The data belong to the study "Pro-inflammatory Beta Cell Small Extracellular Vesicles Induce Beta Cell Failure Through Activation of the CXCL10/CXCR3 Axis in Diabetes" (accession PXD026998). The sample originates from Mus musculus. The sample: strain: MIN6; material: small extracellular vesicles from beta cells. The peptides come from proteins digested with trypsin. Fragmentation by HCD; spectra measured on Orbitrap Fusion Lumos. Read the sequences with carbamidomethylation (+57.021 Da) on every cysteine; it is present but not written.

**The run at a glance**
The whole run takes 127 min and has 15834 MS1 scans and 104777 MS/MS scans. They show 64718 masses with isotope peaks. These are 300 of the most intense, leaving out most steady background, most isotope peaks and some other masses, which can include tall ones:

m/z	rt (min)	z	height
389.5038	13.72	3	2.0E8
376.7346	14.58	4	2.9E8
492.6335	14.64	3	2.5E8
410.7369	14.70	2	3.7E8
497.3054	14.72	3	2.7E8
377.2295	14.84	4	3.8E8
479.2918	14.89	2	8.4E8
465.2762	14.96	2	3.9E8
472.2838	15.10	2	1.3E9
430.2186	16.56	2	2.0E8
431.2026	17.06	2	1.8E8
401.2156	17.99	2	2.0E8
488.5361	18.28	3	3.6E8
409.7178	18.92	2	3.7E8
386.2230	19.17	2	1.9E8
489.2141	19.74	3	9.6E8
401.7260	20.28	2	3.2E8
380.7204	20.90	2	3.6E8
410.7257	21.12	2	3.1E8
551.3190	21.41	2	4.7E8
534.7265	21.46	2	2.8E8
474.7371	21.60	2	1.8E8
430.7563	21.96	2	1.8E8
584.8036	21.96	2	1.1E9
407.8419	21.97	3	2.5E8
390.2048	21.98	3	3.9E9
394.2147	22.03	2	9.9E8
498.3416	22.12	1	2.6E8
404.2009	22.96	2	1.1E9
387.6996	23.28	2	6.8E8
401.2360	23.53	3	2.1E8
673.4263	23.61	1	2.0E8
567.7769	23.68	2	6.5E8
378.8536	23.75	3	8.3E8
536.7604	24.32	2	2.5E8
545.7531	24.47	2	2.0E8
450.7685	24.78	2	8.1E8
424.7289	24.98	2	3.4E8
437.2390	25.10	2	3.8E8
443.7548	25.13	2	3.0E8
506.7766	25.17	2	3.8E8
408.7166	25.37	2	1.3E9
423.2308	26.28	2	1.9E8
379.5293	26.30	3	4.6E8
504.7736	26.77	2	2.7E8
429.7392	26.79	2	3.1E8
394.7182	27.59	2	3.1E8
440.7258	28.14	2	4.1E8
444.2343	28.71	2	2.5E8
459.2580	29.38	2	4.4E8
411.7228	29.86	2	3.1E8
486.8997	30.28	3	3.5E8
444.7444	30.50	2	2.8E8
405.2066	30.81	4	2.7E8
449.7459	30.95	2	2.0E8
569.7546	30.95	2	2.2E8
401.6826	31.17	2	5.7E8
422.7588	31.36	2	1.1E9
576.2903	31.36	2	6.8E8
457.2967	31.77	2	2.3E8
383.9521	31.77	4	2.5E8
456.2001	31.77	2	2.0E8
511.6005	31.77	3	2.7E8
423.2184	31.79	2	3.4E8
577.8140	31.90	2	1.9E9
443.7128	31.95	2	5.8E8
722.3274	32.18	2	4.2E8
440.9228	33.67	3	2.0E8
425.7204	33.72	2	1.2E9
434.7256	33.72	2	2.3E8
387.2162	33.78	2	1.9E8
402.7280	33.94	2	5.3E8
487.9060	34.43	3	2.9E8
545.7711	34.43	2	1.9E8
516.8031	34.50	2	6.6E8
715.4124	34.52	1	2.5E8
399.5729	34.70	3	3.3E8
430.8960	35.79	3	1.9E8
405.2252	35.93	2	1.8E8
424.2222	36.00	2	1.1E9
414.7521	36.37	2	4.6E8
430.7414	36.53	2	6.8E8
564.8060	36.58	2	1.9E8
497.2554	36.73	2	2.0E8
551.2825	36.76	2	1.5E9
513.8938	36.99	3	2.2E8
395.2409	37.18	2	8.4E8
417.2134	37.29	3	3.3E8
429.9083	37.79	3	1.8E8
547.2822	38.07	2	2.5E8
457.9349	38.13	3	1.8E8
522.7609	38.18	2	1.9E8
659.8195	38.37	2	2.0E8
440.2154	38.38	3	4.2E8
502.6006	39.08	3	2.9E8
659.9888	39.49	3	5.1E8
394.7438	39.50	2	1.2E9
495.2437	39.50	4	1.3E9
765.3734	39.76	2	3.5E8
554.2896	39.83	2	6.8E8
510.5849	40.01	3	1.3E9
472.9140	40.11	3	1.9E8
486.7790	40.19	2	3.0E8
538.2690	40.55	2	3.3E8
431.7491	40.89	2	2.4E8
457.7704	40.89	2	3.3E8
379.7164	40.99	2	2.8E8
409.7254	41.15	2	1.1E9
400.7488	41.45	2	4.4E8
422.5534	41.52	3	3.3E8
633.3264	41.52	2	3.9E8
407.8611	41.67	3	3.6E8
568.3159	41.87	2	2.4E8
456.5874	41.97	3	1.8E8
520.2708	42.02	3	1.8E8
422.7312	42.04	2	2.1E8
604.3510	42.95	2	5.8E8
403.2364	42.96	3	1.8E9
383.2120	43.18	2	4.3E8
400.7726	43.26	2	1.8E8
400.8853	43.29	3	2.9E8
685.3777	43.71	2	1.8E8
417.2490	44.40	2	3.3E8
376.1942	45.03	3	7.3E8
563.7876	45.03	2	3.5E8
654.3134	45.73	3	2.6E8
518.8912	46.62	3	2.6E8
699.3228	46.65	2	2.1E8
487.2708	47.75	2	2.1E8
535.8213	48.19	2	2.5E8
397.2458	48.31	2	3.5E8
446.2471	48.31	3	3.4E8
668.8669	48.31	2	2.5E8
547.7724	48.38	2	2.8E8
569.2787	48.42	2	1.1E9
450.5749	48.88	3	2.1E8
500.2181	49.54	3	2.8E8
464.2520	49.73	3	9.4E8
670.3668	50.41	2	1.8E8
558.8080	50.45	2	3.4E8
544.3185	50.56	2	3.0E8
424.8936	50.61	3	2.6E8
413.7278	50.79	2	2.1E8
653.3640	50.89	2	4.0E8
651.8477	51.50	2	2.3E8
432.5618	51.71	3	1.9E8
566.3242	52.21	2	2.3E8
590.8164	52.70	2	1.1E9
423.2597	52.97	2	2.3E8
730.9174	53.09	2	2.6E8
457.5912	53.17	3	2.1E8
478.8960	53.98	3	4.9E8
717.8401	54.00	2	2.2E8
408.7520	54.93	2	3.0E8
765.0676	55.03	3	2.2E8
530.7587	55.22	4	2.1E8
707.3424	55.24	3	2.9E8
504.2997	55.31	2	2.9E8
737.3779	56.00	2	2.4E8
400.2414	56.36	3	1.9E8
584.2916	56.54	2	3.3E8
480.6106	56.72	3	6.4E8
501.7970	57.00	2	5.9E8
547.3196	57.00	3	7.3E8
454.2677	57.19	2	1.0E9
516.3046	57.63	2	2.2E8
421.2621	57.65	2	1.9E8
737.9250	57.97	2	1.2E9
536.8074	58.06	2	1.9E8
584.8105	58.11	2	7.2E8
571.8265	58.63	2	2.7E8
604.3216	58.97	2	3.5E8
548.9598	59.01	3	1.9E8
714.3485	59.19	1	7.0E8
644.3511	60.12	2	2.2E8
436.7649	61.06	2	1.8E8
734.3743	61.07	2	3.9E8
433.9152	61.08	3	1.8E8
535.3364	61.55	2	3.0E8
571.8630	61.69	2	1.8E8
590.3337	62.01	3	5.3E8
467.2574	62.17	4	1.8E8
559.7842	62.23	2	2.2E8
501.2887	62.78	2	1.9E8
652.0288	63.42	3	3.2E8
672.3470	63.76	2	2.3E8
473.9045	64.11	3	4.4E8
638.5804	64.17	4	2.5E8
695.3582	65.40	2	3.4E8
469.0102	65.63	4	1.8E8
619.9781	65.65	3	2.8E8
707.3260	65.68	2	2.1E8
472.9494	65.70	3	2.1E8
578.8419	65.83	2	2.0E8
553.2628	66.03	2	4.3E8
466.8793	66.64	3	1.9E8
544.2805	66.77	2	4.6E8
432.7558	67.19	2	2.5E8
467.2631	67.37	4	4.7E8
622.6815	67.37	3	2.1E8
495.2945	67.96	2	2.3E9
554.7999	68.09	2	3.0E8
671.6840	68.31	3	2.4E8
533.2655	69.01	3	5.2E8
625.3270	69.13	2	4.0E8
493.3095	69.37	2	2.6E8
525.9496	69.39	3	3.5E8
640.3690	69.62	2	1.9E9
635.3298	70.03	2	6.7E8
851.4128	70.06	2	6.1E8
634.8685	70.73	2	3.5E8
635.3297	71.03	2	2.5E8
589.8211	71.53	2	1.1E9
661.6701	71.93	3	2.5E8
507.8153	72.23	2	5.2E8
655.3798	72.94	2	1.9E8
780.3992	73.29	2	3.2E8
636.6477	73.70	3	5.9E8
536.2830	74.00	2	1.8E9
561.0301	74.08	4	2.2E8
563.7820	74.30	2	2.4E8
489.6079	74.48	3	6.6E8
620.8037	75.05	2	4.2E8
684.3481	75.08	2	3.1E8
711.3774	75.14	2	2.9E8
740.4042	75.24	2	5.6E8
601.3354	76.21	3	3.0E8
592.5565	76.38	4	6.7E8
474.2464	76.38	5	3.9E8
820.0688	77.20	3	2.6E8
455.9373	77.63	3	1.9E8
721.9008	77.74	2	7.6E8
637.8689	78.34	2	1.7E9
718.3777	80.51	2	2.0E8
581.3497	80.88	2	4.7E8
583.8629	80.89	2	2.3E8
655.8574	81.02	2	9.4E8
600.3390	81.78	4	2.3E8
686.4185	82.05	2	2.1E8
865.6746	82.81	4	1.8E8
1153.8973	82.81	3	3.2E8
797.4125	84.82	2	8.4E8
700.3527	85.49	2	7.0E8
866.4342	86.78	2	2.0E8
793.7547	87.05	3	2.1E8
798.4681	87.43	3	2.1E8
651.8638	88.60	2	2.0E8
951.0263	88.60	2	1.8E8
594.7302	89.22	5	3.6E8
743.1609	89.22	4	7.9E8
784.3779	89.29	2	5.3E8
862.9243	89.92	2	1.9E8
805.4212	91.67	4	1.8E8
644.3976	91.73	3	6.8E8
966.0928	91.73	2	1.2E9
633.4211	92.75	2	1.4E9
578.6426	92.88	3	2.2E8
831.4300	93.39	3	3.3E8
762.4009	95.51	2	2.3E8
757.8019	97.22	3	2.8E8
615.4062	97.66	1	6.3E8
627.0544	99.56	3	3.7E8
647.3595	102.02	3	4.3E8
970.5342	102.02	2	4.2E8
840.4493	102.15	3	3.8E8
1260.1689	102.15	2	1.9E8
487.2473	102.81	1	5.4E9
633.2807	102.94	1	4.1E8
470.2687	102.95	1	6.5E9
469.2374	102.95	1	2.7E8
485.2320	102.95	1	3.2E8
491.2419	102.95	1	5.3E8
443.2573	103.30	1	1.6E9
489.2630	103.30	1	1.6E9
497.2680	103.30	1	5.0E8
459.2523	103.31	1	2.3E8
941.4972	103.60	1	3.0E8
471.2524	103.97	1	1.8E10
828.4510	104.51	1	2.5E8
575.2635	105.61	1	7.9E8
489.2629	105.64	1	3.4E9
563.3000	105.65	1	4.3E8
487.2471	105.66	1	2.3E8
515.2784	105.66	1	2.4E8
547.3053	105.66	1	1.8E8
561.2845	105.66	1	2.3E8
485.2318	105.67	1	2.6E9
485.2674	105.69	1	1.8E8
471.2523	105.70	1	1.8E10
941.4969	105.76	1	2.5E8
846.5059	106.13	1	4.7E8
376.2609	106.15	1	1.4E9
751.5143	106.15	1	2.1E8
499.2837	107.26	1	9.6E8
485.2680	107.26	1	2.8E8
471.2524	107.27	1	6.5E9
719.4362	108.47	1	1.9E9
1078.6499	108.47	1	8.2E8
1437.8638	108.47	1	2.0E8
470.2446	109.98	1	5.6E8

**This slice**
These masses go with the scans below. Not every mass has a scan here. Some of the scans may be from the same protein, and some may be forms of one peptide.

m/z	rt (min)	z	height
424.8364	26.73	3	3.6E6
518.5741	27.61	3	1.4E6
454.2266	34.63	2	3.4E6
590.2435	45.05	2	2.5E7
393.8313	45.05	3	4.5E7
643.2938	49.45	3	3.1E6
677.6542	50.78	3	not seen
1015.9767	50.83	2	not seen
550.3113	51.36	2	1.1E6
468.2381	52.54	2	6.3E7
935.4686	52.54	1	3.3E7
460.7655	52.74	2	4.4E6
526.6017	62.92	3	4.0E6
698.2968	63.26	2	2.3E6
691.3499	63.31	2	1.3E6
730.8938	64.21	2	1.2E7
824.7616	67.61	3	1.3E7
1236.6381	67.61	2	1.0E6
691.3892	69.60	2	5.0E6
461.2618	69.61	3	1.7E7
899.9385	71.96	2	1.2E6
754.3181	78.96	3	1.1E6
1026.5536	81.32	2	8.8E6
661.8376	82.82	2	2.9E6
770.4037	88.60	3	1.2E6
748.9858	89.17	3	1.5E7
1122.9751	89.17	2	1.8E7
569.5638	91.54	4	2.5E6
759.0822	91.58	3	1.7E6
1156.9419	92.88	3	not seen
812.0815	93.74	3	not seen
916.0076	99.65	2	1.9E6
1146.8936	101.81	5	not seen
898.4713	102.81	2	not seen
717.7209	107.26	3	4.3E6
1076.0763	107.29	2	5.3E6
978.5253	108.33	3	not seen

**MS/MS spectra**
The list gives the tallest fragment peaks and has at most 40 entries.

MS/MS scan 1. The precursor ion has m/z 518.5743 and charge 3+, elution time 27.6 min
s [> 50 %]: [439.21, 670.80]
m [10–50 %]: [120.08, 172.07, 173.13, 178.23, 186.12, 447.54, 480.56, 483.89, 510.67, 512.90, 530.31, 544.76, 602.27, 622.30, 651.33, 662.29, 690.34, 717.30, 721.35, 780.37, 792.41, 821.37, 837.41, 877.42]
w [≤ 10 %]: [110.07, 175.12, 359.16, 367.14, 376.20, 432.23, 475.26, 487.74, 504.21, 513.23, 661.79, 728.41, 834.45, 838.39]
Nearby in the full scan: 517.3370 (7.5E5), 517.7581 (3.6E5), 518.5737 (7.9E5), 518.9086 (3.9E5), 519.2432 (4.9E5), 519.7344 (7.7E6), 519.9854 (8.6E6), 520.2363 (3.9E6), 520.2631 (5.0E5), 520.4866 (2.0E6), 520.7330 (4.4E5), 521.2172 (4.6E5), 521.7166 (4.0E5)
Peak identities: y1+ (175.12), y5+ (530.31), y6+ (690.34), y7+ (837.41), y8++ (487.74), y9++ (544.76), y10++ (602.27), y11++ (670.80), y11+++ (447.54), y12+++ (480.56), b6+ (717.30), b6++ (359.16), y11-H2O++ (661.79), y11-NH3++ (662.29), a2+ (186.12), p-NH3+++ (512.90), int HDN (367.14), H immonium (110.07), F immonium (120.08)
Proposed peptide: NVHDNHFCAVNAR
Reliability: near certain, 99%
From: Coronin-2B (Coro2b, Q8BH44)
Likely co-fragmented peptide: NGAGLM(ox)VNSR/2 at m/z 517.76, with b2+ (172.07), y3+ (376.20), y4+ (475.26), y5+ (622.30), y7+ (792.41)

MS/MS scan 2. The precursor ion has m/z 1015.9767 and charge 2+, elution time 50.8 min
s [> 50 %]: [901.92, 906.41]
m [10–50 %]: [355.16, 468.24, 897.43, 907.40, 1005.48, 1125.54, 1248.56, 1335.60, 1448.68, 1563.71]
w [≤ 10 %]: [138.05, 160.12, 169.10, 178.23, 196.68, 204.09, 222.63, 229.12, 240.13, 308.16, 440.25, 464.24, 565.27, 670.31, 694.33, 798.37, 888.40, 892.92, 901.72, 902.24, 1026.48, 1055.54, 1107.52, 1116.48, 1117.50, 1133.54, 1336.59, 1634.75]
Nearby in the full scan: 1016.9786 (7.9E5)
Peak identities: y4+ (464.24), y6+ (694.33), y8+ (906.41), y9+ (1005.48), y10+ (1133.54), y11+ (1248.56), y12+ (1335.60), y13+ (1448.68), y14+ (1563.71), y15+ (1634.75), y17++ (901.92), b2+ (229.12), b5+ (468.24), b10+ (1026.48), b11+ (1125.54), y8-H2O+ (888.40), y17-H2O++ (892.92), b3-H2O+ (308.16), b6-H2O+ (565.27), int PAA (240.13), int PAAD (355.16)
Proposed peptide: EVPAADLSDQVPDTESETK
Reliability: near certain, 99%

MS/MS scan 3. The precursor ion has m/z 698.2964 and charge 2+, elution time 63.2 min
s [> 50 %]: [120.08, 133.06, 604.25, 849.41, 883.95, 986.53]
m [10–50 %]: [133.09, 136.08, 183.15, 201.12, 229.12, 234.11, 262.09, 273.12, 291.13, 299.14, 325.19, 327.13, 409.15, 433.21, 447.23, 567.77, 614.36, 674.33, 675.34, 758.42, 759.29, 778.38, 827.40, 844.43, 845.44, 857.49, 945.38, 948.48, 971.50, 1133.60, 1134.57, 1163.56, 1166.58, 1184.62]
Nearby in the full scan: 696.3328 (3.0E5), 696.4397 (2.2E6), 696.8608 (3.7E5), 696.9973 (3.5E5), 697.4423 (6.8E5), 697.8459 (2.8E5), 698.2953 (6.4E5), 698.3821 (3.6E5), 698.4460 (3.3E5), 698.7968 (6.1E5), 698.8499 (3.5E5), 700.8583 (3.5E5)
Peak identities: y1+ (133.06), y2+ (234.11), y3+ (291.13), b4+ (433.21), y3-H2O+ (273.12), y8-H2O+ (759.29), y9-H2O+ (945.38), F immonium (120.08)
Proposed peptide: VGFEWNEDGAGTN
Reliability: very likely, 85%
Other candidates: anything else (long shot, 15%)

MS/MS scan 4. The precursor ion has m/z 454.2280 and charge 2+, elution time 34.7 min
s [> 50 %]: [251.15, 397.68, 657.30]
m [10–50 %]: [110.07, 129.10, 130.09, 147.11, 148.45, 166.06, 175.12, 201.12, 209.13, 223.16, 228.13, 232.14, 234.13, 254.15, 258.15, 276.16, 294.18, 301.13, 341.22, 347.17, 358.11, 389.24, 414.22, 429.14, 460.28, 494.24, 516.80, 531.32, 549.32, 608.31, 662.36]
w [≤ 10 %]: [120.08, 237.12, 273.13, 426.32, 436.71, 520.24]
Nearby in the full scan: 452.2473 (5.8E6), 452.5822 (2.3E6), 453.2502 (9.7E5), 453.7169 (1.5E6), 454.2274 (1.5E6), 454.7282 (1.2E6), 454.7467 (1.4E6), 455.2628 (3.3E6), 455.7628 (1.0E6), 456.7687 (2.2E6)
Peak identities: y1+ (175.12), y2+ (232.14), y3+ (347.17), y4+ (494.24), y5+ (657.30), y6++ (397.68), b2+ (251.15), b3+ (414.22), a2+ (223.16), int HY-CO (273.13), int HY (301.13), H immonium (110.07), F immonium (120.08)
Proposed peptide: LHYFDGR
Reliability: near certain, 99%
From: Glutathione S-transferase A3 (Gsta3, P30115)

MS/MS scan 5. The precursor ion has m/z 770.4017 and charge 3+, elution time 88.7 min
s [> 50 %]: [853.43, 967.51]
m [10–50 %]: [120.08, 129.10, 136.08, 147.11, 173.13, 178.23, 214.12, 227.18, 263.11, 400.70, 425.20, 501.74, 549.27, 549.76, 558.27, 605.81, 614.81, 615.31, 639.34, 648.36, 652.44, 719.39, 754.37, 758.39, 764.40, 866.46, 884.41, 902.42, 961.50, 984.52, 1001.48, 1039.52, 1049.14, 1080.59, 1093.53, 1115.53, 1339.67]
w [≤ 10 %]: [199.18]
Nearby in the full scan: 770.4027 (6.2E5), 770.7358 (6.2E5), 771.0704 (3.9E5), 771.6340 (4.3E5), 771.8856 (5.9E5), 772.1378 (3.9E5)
Peak identities: y1+ (147.11), y3+ (425.20), y5+ (639.34), y6+ (754.37), y7+ (853.43), y9+ (1039.52), b2+ (227.18), b6+ (652.44), y1-H2O+ (129.10), b13-H2O+ (1339.67), a2+ (199.18), p-H2O+++ (764.40), Y immonium (136.08)
Proposed peptide: LLAQLLGTSEEDSVVDTIYDK
Reliability: very likely, 90%
From: MYG1 exonuclease (Myg1, Q9JK81)
Likely co-fragmented peptide: ETEKSPTEVNLLTFASTLEAK/3 at m/z 770.07, with y6+ (648.36), y7+ (719.39), y8+ (866.46), y9+ (967.51), b9+ (1001.48), y10+ (1080.59), b10+ (1115.53)

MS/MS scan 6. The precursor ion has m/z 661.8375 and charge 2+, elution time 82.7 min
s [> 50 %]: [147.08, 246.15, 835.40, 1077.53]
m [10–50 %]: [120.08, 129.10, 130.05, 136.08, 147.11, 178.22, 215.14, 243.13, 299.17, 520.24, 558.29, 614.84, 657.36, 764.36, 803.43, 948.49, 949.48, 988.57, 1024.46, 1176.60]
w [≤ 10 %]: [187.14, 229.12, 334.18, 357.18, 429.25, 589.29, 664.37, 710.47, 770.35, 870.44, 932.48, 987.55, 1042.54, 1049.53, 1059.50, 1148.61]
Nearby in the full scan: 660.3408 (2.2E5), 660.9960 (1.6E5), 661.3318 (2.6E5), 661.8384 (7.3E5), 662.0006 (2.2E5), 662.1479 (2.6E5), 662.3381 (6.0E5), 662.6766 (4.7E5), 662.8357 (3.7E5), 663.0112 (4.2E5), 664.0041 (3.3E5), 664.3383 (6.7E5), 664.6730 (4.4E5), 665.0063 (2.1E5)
Peak identities: y1+ (147.08), y2+ (246.15), y7+ (803.43), b4+ (520.24), b6+ (764.36), b7+ (835.40), b8+ (948.49), b9+ (1077.53), b10+ (1176.60), y1-NH3+ (130.05), y2-NH3+ (229.12), y3-H2O+ (357.18), a9+ (1049.53), a10+ (1148.61), int LE-CO (215.14), int LE (243.13), int PFAL (429.25), int PFALE (558.29), int PFALEV (657.36), F immonium (120.08)
Proposed peptide: KDEFPFALEVQ
Reliability: near certain, 99%

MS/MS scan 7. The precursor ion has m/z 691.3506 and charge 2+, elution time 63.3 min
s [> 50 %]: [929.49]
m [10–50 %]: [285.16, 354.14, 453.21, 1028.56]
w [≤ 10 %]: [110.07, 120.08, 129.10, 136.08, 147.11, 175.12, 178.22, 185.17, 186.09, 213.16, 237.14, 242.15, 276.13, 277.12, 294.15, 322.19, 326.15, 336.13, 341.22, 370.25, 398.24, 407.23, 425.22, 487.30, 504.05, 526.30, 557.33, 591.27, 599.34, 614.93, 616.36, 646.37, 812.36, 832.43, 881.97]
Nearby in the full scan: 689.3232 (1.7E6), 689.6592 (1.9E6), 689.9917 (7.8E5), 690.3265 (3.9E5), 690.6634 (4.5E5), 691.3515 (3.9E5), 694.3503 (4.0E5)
Peak identities: y1+ (175.12), y5+ (646.37), y7+ (832.43), y8+ (929.49), y9+ (1028.56), b3+ (354.14), b4+ (453.21), b3-H2O+ (336.13), a3+ (326.15), a4+ (425.22), int HV (237.14), int INL (341.22), H immonium (110.07)
Proposed peptide: (ac)-SSHVPADMINLR
Reliability: very likely, 90%
From: Ubiquitin-like protein 3 (Ubl3, Q9Z2M6)

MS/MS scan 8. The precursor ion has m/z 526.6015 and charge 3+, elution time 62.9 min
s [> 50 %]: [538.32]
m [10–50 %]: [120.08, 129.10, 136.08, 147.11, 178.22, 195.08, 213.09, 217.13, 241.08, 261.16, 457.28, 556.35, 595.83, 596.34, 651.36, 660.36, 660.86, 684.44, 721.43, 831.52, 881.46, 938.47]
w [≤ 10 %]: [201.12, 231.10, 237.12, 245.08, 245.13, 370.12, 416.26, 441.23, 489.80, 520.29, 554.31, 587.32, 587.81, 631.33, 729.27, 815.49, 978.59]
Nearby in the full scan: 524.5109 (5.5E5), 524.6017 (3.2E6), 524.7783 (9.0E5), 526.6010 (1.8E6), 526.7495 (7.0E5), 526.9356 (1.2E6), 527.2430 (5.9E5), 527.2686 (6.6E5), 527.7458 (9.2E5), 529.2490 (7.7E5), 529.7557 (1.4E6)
Peak identities: y1+ (147.11), y2+ (261.16), y4+ (457.28), y5+ (556.35), y6+ (684.44), y7+ (831.52), y7++ (416.26), y8+ (978.59), y8++ (489.80), y9++ (538.32), y10++ (595.83), y11++ (660.36), y1-H2O+ (129.10), y10-NH3++ (587.32), y11-H2O++ (651.36), b2-H2O+ (241.08), b3-H2O+ (370.12), b6-H2O+ (729.27), a2+ (231.10), int DP (213.09), int PF-CO (217.13), int ED (245.08), int PF (245.13), int PFFK (520.29), F immonium (120.08), y10++ isotope (596.34), y11++ isotope (660.86)
Proposed peptide: EEEDPFFKVPVNK
Reliability: near certain, 99%

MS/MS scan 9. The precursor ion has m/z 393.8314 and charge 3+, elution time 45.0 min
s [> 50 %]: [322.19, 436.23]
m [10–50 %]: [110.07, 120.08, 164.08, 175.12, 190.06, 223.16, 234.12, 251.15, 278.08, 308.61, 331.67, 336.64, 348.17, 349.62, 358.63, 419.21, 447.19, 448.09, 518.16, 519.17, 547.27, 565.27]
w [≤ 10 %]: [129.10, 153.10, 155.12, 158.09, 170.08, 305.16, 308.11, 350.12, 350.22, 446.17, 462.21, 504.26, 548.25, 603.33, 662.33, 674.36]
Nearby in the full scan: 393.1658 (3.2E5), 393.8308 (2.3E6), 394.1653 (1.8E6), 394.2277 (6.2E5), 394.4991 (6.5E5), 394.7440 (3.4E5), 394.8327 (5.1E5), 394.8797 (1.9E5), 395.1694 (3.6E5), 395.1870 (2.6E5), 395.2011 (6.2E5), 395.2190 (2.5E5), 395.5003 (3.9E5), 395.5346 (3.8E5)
Peak identities: y1+ (175.12), y2+ (322.19), y3+ (436.23), y4+ (565.27), y5+ (662.33), y5++ (331.67), b2+ (251.15), b3+ (350.22), b4+ (518.16), b5++ (308.11), y1-NH3+ (158.09), y2-NH3+ (305.16), y3-NH3+ (419.21), y4-H2O+ (547.27), y4-NH3+ (548.25), a2+ (223.16), H immonium (110.07), F immonium (120.08)
Proposed peptide: LHVDPENFR with an iron(III) ion in place of three protons (+52.911 Da) (unlocalised)
Reliability: very likely, 90%

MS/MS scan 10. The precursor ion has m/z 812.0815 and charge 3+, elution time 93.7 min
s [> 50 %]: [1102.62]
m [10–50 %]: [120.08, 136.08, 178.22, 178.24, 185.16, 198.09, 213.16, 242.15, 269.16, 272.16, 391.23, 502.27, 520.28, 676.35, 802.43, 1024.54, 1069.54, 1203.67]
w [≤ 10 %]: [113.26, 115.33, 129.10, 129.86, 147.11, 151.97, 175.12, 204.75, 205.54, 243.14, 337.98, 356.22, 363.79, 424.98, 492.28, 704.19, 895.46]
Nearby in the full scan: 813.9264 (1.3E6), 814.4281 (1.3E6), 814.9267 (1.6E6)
Peak identities: none made
Proposed peptide: unknown

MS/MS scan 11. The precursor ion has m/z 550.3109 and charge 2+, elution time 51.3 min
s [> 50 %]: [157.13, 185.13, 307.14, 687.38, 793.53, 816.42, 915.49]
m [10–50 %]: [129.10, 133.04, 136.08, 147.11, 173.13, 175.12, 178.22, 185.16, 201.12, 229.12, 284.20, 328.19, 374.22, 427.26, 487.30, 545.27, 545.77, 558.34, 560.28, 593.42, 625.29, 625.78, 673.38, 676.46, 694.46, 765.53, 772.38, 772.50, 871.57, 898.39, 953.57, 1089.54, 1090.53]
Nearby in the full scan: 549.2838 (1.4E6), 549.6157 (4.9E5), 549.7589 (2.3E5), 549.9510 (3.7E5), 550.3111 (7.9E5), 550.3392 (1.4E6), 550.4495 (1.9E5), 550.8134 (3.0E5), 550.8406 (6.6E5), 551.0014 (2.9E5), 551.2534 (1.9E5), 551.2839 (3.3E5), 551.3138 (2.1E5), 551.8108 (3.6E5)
Peak identities: y1+ (175.12), y3+ (374.22), y4+ (487.30), y5+ (558.34), y6+ (687.38), y7+ (816.42), y8+ (915.49), b2+ (185.13), b3+ (284.20), a2+ (157.13)
Proposed peptide: ALVEEALAQR
Reliability: near certain, 99%
From: MYG1 exonuclease (Myg1, Q9JK81)

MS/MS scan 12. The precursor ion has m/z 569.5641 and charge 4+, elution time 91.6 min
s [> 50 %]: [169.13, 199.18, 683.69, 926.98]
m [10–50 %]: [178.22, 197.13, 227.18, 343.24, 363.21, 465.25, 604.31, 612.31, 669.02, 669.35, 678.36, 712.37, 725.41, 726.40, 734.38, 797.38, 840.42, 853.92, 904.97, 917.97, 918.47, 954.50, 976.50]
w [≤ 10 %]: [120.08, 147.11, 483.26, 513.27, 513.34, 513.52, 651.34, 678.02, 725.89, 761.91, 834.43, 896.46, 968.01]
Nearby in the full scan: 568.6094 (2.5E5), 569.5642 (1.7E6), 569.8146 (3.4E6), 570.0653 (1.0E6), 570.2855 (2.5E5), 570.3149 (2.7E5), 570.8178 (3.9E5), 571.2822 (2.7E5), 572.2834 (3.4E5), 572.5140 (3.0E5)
Peak identities: y1+ (147.11), y3+ (343.24), y5+ (513.34), y7++ (363.21), y13++ (734.38), y15++ (834.43), y17++ (926.98), y18++ (976.50), b2+ (227.18), y17-H2O++ (917.97), y17-NH3++ (918.47), a2+ (199.18), int PV-CO (169.13), int PV (197.13), int PVGQT (483.26), F immonium (120.08)
Proposed peptide: LLPVGQTVFITIETPDGIPVK + a calcium ion in place of two protons (+37.947 Da) (site open)
Reliability: very likely, 90%

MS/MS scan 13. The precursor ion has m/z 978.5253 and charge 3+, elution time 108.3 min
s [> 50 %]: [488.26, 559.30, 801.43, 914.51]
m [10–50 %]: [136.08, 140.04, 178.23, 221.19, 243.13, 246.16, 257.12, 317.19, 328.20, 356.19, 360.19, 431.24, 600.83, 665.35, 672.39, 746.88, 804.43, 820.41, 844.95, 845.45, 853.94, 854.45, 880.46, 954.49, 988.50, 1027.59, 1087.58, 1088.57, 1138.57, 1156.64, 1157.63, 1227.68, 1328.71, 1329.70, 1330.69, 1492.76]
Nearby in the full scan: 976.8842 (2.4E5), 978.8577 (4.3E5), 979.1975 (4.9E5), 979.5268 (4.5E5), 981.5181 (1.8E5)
Peak identities: y2+ (246.16), y3+ (317.19), y4+ (431.24), y5+ (488.26), y6+ (559.30), y7+ (672.39), y8+ (801.43), y9+ (914.51), y10+ (1027.59), y11+ (1156.64), y12+ (1227.68), y13+ (1328.71), b5+ (356.19), b11+ (988.50), b12+ (1087.58), b14+ (1329.70), b15+ (1492.76), a5+ (328.20), int LE (243.13), int NAA (257.12), int PVY (360.19), Y immonium (136.08)
Proposed peptide: VGAGAPVYMAAVLEYLTAEILELAGNAAR
Reliability: near certain, 99%
From: Histone H2A type 2-A (Hist2h2aa1, Q6GSS7) (or a close relative)

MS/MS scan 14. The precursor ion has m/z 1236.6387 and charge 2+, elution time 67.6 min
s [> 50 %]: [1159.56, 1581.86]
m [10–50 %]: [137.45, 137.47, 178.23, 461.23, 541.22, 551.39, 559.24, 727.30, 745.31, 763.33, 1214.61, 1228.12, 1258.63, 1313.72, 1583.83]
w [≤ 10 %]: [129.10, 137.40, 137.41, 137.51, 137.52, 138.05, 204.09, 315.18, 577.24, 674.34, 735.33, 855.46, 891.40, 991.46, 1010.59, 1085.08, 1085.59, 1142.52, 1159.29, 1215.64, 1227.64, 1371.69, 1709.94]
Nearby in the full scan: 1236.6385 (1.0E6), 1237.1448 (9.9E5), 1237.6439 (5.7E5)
Peak identities: y4+ (461.23), y6+ (674.34), y9+ (991.46), y11+ (1159.56), y12+ (1258.63), y13+ (1371.69), y15+ (1581.86), y16+ (1709.94), y16++ (855.46), y20++ (1085.08), b6+ (577.24), b7+ (763.33), b8+ (891.40), b12+ (1313.72), y1-H2O+ (129.10), y11-NH3+ (1142.52), b6-H2O+ (559.24), b7-H2O+ (745.31), a7+ (735.33), p-H2O++ (1227.64), p-NH3++ (1228.12), int WK (315.18), y20++ isotope (1085.59)
Proposed peptide: SSEATTWKPLLVPASTENVNEAK
Reliability: very likely, 90%

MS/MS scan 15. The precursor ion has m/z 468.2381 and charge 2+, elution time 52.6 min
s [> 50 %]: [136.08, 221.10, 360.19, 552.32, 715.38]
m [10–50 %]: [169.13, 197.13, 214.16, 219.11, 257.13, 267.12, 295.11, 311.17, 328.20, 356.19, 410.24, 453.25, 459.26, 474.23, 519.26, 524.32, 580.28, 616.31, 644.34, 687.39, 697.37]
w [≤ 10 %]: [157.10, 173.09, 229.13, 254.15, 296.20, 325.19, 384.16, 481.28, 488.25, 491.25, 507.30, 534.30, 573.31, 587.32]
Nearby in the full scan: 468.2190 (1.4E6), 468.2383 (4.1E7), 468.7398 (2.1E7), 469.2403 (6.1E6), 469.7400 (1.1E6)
Peak identities: y2+ (221.10), y3+ (384.16), y5+ (580.28), b2+ (157.10), b5+ (356.19), b6+ (453.25), b7+ (552.32), b8+ (715.38), b7-H2O+ (534.30), b8-H2O+ (697.37), a5+ (328.20), a7+ (524.32), a8+ (687.39), int PV-CO (169.13), int PV (197.13), int GAGA (257.13), int YM-CO (267.12), int YM (295.11), int GAPV (325.19), int PVY (360.19), Y immonium (136.08)
Proposed peptide: VGAGAPVYMA
Reliability: near certain, 98%
From: Histone H2A type 2-A (Hist2h2aa1, Q6GSS7) (or a close relative)

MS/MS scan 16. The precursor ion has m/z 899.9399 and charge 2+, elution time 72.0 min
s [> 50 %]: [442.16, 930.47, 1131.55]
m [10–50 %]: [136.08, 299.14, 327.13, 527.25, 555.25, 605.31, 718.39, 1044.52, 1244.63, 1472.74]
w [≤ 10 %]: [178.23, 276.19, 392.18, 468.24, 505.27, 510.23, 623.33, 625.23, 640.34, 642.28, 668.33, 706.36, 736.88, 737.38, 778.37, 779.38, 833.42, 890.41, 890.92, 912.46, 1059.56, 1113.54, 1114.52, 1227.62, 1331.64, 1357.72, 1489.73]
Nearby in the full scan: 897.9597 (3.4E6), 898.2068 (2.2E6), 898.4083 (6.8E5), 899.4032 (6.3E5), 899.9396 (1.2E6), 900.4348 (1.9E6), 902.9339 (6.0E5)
Peak identities: y4+ (468.24), y5+ (605.31), y6+ (718.39), y7+ (833.42), y8+ (930.47), y9+ (1044.52), y10+ (1131.55), y11+ (1244.63), y12+ (1357.72), y13+ (1472.74), y13++ (736.88), b2+ (327.13), b3+ (442.16), b4+ (555.25), b5+ (668.33), b11+ (1331.64), y8-H2O+ (912.46), y10-H2O+ (1113.54), y10-NH3+ (1114.52), y11-NH3+ (1227.62), a2+ (299.14), a4+ (527.25), a5+ (640.34), p-H2O++ (890.92), int YDL (392.18), int YDLI (505.27), Y immonium (136.08), y13++ isotope (737.38)
Proposed peptide: YYDLISNPDIHGTYK
Reliability: near certain, 99%

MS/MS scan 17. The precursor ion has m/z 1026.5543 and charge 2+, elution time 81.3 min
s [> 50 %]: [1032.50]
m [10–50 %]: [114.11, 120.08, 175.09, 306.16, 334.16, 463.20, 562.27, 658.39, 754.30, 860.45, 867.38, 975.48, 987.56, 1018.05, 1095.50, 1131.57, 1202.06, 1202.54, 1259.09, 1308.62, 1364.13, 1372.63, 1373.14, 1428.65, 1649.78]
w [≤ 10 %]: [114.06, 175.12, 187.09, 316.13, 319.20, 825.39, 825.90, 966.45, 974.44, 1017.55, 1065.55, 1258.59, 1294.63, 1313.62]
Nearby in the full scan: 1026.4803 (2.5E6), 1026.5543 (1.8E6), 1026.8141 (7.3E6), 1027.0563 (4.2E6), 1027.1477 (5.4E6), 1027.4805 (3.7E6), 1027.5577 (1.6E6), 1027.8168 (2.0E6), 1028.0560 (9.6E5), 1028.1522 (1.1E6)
Peak identities: y3+ (319.20), y10+ (1065.55), b8+ (987.56), p-H2O++ (1017.55), p-NH3++ (1018.05), F immonium (120.08)
Proposed peptide: VRVELLYNPAFCSLATAK
Reliability: toss-up, 60%
Other candidates: anything else (toss-up, 40%)
Likely co-fragmented peptide: FWEVISDEHGIDPSGNYVGDSDLQLER/3 at m/z 1026.48, with y1+ (175.12), b2+ (334.16), b3+ (463.20), b4+ (562.27), y7+ (860.45), y8+ (975.48), y9+ (1032.50), y10+ (1131.57), y11+ (1294.63), b11+ (1313.62), b12+ (1428.65), y15+ (1649.78)

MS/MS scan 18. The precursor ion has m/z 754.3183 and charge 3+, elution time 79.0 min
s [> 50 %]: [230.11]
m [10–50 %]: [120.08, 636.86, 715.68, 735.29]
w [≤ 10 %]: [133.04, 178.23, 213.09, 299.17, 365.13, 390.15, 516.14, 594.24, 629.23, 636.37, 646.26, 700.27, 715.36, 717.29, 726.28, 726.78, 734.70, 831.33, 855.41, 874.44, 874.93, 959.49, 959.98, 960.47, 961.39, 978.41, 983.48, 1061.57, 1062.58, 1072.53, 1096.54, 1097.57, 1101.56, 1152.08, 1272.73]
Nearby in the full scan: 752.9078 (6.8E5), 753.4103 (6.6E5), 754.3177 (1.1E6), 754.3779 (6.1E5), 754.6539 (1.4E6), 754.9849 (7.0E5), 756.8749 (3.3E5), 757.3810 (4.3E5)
Peak identities: y2+ (230.11), y3+ (390.15), y5+ (594.24), b5+ (646.26), b6+ (717.29), b7+ (831.33), b8+ (978.41), y2-NH3+ (213.09), b4-NH3+ (516.14), b5-NH3+ (629.23), b6-NH3+ (700.27), b8-NH3+ (961.39), int LAN (299.17), int FGC (365.13), F immonium (120.08), C(cam) immonium (133.04)
Proposed peptide: QCEDLANFTENM(ox)VVFGCPN
Reliability: very likely, 90%

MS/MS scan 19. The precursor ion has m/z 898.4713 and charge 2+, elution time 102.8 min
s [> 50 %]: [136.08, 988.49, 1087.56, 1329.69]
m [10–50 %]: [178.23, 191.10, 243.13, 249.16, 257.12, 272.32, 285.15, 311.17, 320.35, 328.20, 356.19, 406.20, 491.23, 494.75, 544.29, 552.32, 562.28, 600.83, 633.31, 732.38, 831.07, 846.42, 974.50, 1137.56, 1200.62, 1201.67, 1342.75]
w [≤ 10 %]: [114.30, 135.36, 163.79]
Compared with scan 13, this peptide measures about 1137.63 Da lighter. The peaks in common include scan 13's b5+, b11+, b12+ and b14+.
Peak identities: y2+ (191.10), b4+ (285.15), b5+ (356.19), b7+ (552.32), b9+ (846.42), b11+ (988.49), b12+ (1087.56), b14+ (1329.69), a5+ (328.20), int LE (243.13), int GAGA (257.12), int LEY (406.20), int PVYMAA (633.31), Y immonium (136.08)
Proposed peptide: VGAGAPVYMAAVLEYLTA
Reliability: near certain, 99%
From: Histone H2A type 2-A (Hist2h2aa1, Q6GSS7) (or a close relative)

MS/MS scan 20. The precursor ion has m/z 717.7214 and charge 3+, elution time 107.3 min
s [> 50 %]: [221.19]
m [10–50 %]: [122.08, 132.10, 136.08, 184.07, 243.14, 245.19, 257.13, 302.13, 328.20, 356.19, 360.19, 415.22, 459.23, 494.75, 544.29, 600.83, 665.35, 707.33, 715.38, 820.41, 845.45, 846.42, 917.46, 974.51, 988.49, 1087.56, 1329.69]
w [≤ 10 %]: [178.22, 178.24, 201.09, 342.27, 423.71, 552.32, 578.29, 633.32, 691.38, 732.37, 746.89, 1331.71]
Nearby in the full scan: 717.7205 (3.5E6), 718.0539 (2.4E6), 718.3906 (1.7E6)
Compared with scan 19, this peptide measures about 355.21 Da heavier. Recurring here: that scan's b5+, b7+, b9+, b11+, b12+ and b14+.
Peak identities: y1+ (132.10), y2+ (245.19), b5+ (356.19), b7+ (552.32), b8+ (715.38), b9+ (846.42), b10+ (917.46), b11+ (988.49), b12+ (1087.56), b14+ (1329.69), a5+ (328.20), int GAGA (257.13), int TAE (302.13), int PVY (360.19), int LTAE (415.22), Y immonium (136.08)
Proposed peptide: VGAGAPVYMAAVLEYLTAEIL
Reliability: near certain, 99%
From: Histone H2A type 2-A (Hist2h2aa1, Q6GSS7) (or a close relative)

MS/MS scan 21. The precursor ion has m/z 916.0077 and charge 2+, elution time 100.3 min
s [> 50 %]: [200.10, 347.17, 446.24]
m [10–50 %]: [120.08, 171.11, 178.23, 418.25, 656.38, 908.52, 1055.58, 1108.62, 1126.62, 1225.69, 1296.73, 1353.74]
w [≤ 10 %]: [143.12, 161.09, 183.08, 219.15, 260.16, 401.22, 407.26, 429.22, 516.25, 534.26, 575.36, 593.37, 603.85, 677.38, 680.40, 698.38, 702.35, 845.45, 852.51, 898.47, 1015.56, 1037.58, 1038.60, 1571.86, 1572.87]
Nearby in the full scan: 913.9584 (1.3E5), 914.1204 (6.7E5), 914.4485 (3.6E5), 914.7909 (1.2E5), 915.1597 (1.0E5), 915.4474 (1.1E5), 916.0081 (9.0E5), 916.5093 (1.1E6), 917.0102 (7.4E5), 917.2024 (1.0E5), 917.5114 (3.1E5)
Peak identities: y2+ (161.09), y3+ (260.16), b2+ (200.10), b3+ (347.17), b4+ (446.24), b6+ (656.38), b8+ (852.51), b10+ (1038.60), b13+ (1353.74), b15+ (1571.86), b2-NH3+ (183.08), b4-NH3+ (429.22), a4+ (418.25), int AV-CO (143.12), int AV (171.11), int VPLP (407.26), int PLPVSV (593.37), F immonium (120.08), b15+ isotope (1572.87)
Proposed peptide: AQFVPLPVSVSVEFAVAA
Reliability: near certain, 99%

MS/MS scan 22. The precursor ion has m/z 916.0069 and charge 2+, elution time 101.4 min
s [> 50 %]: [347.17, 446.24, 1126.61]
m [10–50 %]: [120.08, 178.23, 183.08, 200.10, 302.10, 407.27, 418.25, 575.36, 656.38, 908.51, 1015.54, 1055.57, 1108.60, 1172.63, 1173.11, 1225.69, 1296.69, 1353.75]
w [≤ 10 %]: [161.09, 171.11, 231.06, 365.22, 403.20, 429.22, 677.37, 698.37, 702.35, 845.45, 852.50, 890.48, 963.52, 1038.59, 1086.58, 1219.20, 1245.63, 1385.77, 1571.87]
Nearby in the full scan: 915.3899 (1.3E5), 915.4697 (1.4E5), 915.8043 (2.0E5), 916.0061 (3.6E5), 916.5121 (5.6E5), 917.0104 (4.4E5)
Same precursor as scan 21. Shared peaks include scan 21's b2+, b3+, b4+, b6+, b8+, b13+ and y2+.
Peak identities: y2+ (161.09), y14+ (1385.77), b2+ (200.10), b3+ (347.17), b4+ (446.24), b6+ (656.38), b8+ (852.50), b13+ (1353.75), b2-NH3+ (183.08), b4-NH3+ (429.22), b11-NH3+ (1108.60), a4+ (418.25), int AV (171.11), int VPLP (407.27), F immonium (120.08)
Proposed peptide: AQFVPLPVSVSVEFAVAA
Reliability: near certain, 99%

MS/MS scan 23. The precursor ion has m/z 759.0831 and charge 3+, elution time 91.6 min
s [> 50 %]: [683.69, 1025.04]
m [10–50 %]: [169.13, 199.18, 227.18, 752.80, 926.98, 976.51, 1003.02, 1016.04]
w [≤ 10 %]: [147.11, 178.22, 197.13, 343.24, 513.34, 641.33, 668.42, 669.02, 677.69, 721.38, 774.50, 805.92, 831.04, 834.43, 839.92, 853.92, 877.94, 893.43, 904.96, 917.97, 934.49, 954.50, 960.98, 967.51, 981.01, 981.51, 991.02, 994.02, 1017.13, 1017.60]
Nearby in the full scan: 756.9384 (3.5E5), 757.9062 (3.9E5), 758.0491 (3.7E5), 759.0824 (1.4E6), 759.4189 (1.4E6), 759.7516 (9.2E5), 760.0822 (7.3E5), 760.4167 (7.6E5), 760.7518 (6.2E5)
Peak identities: y1+ (147.11), y3+ (343.24), y5+ (513.34), y15++ (834.43), y17++ (926.98), y18++ (976.51), y19++ (1025.04), y19+++ (683.69), y20+++ (721.38), b2+ (227.18), y17-H2O++ (917.97), y18-H2O++ (967.51), y19-H2O++ (1016.04), a2+ (199.18), int PV-CO (169.13), int PV (197.13)
Proposed peptide: LLPVGQTVFITIETPDGIPVK with a calcium ion in place of two protons (+37.947 Da); the site is not settled
Reliability: long shot, 35%
Other candidates: anything else (likely, 65%)

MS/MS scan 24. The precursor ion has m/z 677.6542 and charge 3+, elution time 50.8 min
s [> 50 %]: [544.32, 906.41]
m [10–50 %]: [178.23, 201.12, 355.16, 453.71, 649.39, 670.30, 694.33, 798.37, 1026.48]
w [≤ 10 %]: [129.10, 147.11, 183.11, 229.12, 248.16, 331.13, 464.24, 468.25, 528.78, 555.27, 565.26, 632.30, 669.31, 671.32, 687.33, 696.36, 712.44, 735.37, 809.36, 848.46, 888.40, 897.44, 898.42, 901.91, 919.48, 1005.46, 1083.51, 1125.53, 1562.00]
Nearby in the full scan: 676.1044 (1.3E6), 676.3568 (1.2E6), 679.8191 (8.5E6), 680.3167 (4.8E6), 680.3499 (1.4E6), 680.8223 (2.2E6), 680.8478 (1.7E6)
The same neutral mass as scan 2, in a different charge state and at about the same time. The peaks in common include scan 2's b5+, b10+, b11+, y4+, y6+, y8+, y9+ and y17++.
Peak identities: y1+ (147.11), y2+ (248.16), y4+ (464.24), y6+ (694.33), y7+ (809.36), y8+ (906.41), y8++ (453.71), y9+ (1005.46), y17++ (901.91), b2+ (229.12), b5+ (468.25), b7+ (696.36), b9+ (898.42), b10+ (1026.48), b11+ (1125.53), y1-H2O+ (129.10), y8-H2O+ (888.40), b6-H2O+ (565.26), a2+ (201.12), int SDQ (331.13), int PAAD (355.16)
Proposed peptide: EVPAADLSDQVPDTESETK
Reliability: near certain, 99%

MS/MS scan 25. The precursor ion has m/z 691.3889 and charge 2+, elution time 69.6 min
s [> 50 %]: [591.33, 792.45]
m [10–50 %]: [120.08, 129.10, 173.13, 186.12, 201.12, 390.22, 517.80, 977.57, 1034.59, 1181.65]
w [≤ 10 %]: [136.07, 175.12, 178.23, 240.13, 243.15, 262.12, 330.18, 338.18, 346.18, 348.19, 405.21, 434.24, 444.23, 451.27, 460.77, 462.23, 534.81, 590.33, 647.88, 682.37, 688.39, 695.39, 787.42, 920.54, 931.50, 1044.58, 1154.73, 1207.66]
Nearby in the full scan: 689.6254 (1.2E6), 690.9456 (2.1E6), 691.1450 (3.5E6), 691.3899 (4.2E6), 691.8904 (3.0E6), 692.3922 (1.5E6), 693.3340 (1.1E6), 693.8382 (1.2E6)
Peak identities: y1+ (175.12), y2+ (338.18), y3+ (451.27), y5+ (695.39), y6+ (792.45), y7+ (920.54), y7++ (460.77), y8+ (977.57), y9+ (1034.59), y9++ (517.80), y10+ (1181.65), y10++ (591.33), y11++ (647.88), b2+ (201.12), b3+ (348.19), b4+ (405.21), b5+ (462.23), b6+ (590.33), b9+ (931.50), b11+ (1207.66), y3-NH3+ (434.24), b3-H2O+ (330.18), b5-H2O+ (444.23), a2+ (173.13), p-H2O++ (682.37), int GK (186.12), int GGK (243.15), int FGG (262.12), int FGGK (390.22), F immonium (120.08), Y immonium (136.07)
Proposed peptide: SLFGGKPMIIYR
Reliability: near certain, 99%

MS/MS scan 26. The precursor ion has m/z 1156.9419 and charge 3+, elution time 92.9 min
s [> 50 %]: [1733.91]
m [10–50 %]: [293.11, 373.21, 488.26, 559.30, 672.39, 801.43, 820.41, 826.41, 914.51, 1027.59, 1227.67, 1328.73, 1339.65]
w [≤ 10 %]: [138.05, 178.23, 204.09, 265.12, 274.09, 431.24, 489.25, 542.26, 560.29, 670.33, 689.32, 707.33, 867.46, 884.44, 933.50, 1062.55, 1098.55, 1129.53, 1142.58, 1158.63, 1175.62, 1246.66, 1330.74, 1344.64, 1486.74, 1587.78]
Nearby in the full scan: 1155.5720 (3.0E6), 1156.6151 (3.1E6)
Relative to scan 13, the neutral mass is about 535.25 Da heavier. Recurring here: that scan's y5+, y6+, y7+, y8+, y9+, y10+, y12+ and y13+.
Peak identities: y4+ (431.24), y5+ (488.26), y6+ (559.30), y7+ (672.39), y8+ (801.43), y9+ (914.51), y10+ (1027.59), y12+ (1227.67), y13+ (1328.73), y16+ (1733.91), y16++ (867.46), int EY-CO (265.12), int EY (293.11)
Proposed peptide: YAERVGAGAPVYM(ox)AAVLEYLTAEILELAGNAAR
Reliability: very likely, 90%
From: Histone H2A type 2-A (Hist2h2aa1, Q6GSS7) (or a close relative)

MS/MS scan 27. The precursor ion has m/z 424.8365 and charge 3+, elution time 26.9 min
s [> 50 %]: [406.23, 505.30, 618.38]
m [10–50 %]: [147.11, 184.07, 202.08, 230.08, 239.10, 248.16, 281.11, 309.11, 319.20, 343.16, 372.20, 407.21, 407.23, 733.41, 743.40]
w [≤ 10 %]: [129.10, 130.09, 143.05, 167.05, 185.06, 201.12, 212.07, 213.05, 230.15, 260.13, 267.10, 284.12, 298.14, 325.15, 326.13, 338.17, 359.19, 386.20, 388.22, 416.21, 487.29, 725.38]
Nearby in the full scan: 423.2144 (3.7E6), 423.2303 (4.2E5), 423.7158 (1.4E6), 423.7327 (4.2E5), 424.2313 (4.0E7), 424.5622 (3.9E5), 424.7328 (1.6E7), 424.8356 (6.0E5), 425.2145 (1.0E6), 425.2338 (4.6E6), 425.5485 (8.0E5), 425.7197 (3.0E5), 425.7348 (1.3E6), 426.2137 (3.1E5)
Peak identities: none made
Proposed peptide: no peptide assigned
Some peaks fit a peptide that may have been co-isolated: NDLVSATK/2 at m/z 424.23, with y1+ (147.11), b2+ (230.08), y2+ (248.16), y3+ (319.20), b3+ (343.16), y4+ (406.23), y5+ (505.30), y6+ (618.38), y7+ (733.41)

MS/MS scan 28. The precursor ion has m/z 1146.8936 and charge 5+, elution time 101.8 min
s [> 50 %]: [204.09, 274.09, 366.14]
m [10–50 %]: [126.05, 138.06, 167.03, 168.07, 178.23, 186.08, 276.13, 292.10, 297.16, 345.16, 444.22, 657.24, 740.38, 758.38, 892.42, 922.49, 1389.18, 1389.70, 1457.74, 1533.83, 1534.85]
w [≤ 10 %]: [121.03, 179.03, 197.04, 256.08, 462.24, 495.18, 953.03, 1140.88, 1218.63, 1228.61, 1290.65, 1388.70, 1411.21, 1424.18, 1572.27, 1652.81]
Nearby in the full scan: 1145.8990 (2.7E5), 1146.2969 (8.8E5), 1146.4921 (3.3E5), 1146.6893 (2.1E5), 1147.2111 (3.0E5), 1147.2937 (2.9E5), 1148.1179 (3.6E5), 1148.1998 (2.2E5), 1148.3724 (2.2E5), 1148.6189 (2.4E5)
Peak identities: none made
Proposed peptide: no confident match

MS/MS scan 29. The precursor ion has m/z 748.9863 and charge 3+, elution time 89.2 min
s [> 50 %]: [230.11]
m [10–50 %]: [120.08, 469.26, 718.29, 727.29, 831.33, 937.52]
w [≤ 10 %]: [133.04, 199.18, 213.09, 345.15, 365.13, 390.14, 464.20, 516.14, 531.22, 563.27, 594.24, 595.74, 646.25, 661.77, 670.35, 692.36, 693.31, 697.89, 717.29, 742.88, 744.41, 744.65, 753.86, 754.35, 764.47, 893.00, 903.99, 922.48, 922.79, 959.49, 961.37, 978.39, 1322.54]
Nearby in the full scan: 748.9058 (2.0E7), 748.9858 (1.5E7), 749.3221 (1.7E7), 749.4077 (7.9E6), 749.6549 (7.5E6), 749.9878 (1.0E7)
Relative to scan 18, the neutral mass is about 16.00 Da lighter. Shared peaks include that scan's b5+, b6+, b7+, b8+, y2+, y3+ and y5+.
Peak identities: y2+ (230.11), y3+ (390.14), y5+ (594.24), y6+ (693.31), b5+ (646.25), b6+ (717.29), b7+ (831.33), b8+ (978.39), b11+ (1322.54), y2-NH3+ (213.09), b4-NH3+ (516.14), b8-NH3+ (961.37), int FGC (365.13), int VFGC (464.20), F immonium (120.08), C(cam) immonium (133.04)
Proposed peptide: QCEDLANFTENMVVFGCPN
Reliability: near certain, 99%

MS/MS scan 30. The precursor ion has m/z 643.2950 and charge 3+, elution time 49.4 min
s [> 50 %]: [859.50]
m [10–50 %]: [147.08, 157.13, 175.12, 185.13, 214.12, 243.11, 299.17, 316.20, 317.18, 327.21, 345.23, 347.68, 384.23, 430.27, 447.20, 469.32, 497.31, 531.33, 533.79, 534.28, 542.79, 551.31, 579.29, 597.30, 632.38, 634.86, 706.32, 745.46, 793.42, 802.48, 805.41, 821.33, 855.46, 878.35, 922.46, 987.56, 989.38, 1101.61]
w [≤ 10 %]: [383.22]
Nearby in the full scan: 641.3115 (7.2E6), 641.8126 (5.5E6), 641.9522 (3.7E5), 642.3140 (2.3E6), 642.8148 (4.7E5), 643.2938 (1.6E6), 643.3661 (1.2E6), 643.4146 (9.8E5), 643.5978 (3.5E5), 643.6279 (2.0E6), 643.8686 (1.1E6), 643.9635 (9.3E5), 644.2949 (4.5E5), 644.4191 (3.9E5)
Peak identities: y4+ (447.20), y7+ (821.33), y8+ (878.35), b6+ (597.30), b7++ (347.68), b8+ (793.42), b9+ (922.46), y9-NH3+ (989.38), b6-H2O+ (579.29)
Proposed peptide: SGTHTLPVEQGDMQGHFS
Reliability: very likely, 90%

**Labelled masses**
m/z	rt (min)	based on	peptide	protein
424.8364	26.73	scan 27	no label	-
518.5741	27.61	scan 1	NVHDNHFCAVNAR	Coro2b
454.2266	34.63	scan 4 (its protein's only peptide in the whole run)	LHYFDGR	Gsta3 (rests on one peptide)
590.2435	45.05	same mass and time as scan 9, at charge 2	LHVDPENFR with an iron(III) ion in place of three protons (+52.911 Da) (unlocalised)	-
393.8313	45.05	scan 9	LHVDPENFR plus an iron(III) ion in place of three protons (+52.911 Da), site not determined	-
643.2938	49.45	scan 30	SGTHTLPVEQGDMQGHFS	-
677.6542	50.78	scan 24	EVPAADLSDQVPDTESETK	-
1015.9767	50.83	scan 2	EVPAADLSDQVPDTESETK	-
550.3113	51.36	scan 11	ALVEEALAQR	Myg1
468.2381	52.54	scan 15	VGAGAPVYMA	Hist2h2aa1 (or a close relative)
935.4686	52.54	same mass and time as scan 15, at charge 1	VGAGAPVYMA	Hist2h2aa1 (or a close relative)
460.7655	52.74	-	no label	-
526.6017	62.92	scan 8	EEEDPFFKVPVNK	-
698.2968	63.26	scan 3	VGFEWNEDGAGTN	-
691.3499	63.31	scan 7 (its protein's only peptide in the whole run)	(ac)-SSHVPADMINLR	Ubl3 (rests on one peptide)
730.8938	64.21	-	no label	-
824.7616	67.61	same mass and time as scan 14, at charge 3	SSEATTWKPLLVPASTENVNEAK	-
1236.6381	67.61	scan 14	SSEATTWKPLLVPASTENVNEAK	-
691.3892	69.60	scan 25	SLFGGKPMIIYR	-
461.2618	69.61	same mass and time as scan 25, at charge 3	SLFGGKPMIIYR	-
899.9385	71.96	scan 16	YYDLISNPDIHGTYK	-
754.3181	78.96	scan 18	QCEDLANFTENM(ox)VVFGCPN	-
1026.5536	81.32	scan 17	VRVELLYNPAFCSLATAK (uncertain)	-
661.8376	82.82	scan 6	KDEFPFALEVQ	-
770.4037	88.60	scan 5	LLAQLLGTSEEDSVVDTIYDK	Myg1
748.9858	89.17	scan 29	QCEDLANFTENMVVFGCPN	-
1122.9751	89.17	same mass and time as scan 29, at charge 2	QCEDLANFTENMVVFGCPN	-
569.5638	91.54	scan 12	LLPVGQTVFITIETPDGIPVK plus a calcium ion in place of two protons (+37.947 Da), site not determined	-
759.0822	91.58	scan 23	LLPVGQTVFITIETPDGIPVK with a calcium ion in place of two protons (+37.947 Da); the site is not settled (only a guess)	-
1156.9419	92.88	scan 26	YAERVGAGAPVYM(ox)AAVLEYLTAEILELAGNAAR	Hist2h2aa1 (or a close relative)
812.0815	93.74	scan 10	no label	-
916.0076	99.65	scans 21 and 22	AQFVPLPVSVSVEFAVAA	-
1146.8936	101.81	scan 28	no label	-
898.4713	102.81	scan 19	VGAGAPVYMAAVLEYLTA	Hist2h2aa1 (or a close relative)
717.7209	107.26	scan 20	VGAGAPVYMAAVLEYLTAEIL	Hist2h2aa1 (or a close relative)
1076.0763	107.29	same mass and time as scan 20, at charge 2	VGAGAPVYMAAVLEYLTAEIL	Hist2h2aa1 (or a close relative)
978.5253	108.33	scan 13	VGAGAPVYMAAVLEYLTAEILELAGNAAR	Hist2h2aa1 (or a close relative)

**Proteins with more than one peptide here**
- Scans 5 and 11: 2 peptides of MYG1 exonuclease (Myg1, Q9JK81). These scans cover residues 142-162 and 243-252 of its 380 residues.
- Scans 13, 15, 19, 20 and 26: 5 peptides of Histone H2A type 2-A (Hist2h2aa1, Q6GSS7). These scans cover residues 40-72 of its 130 residues. Each could also come from a close relative.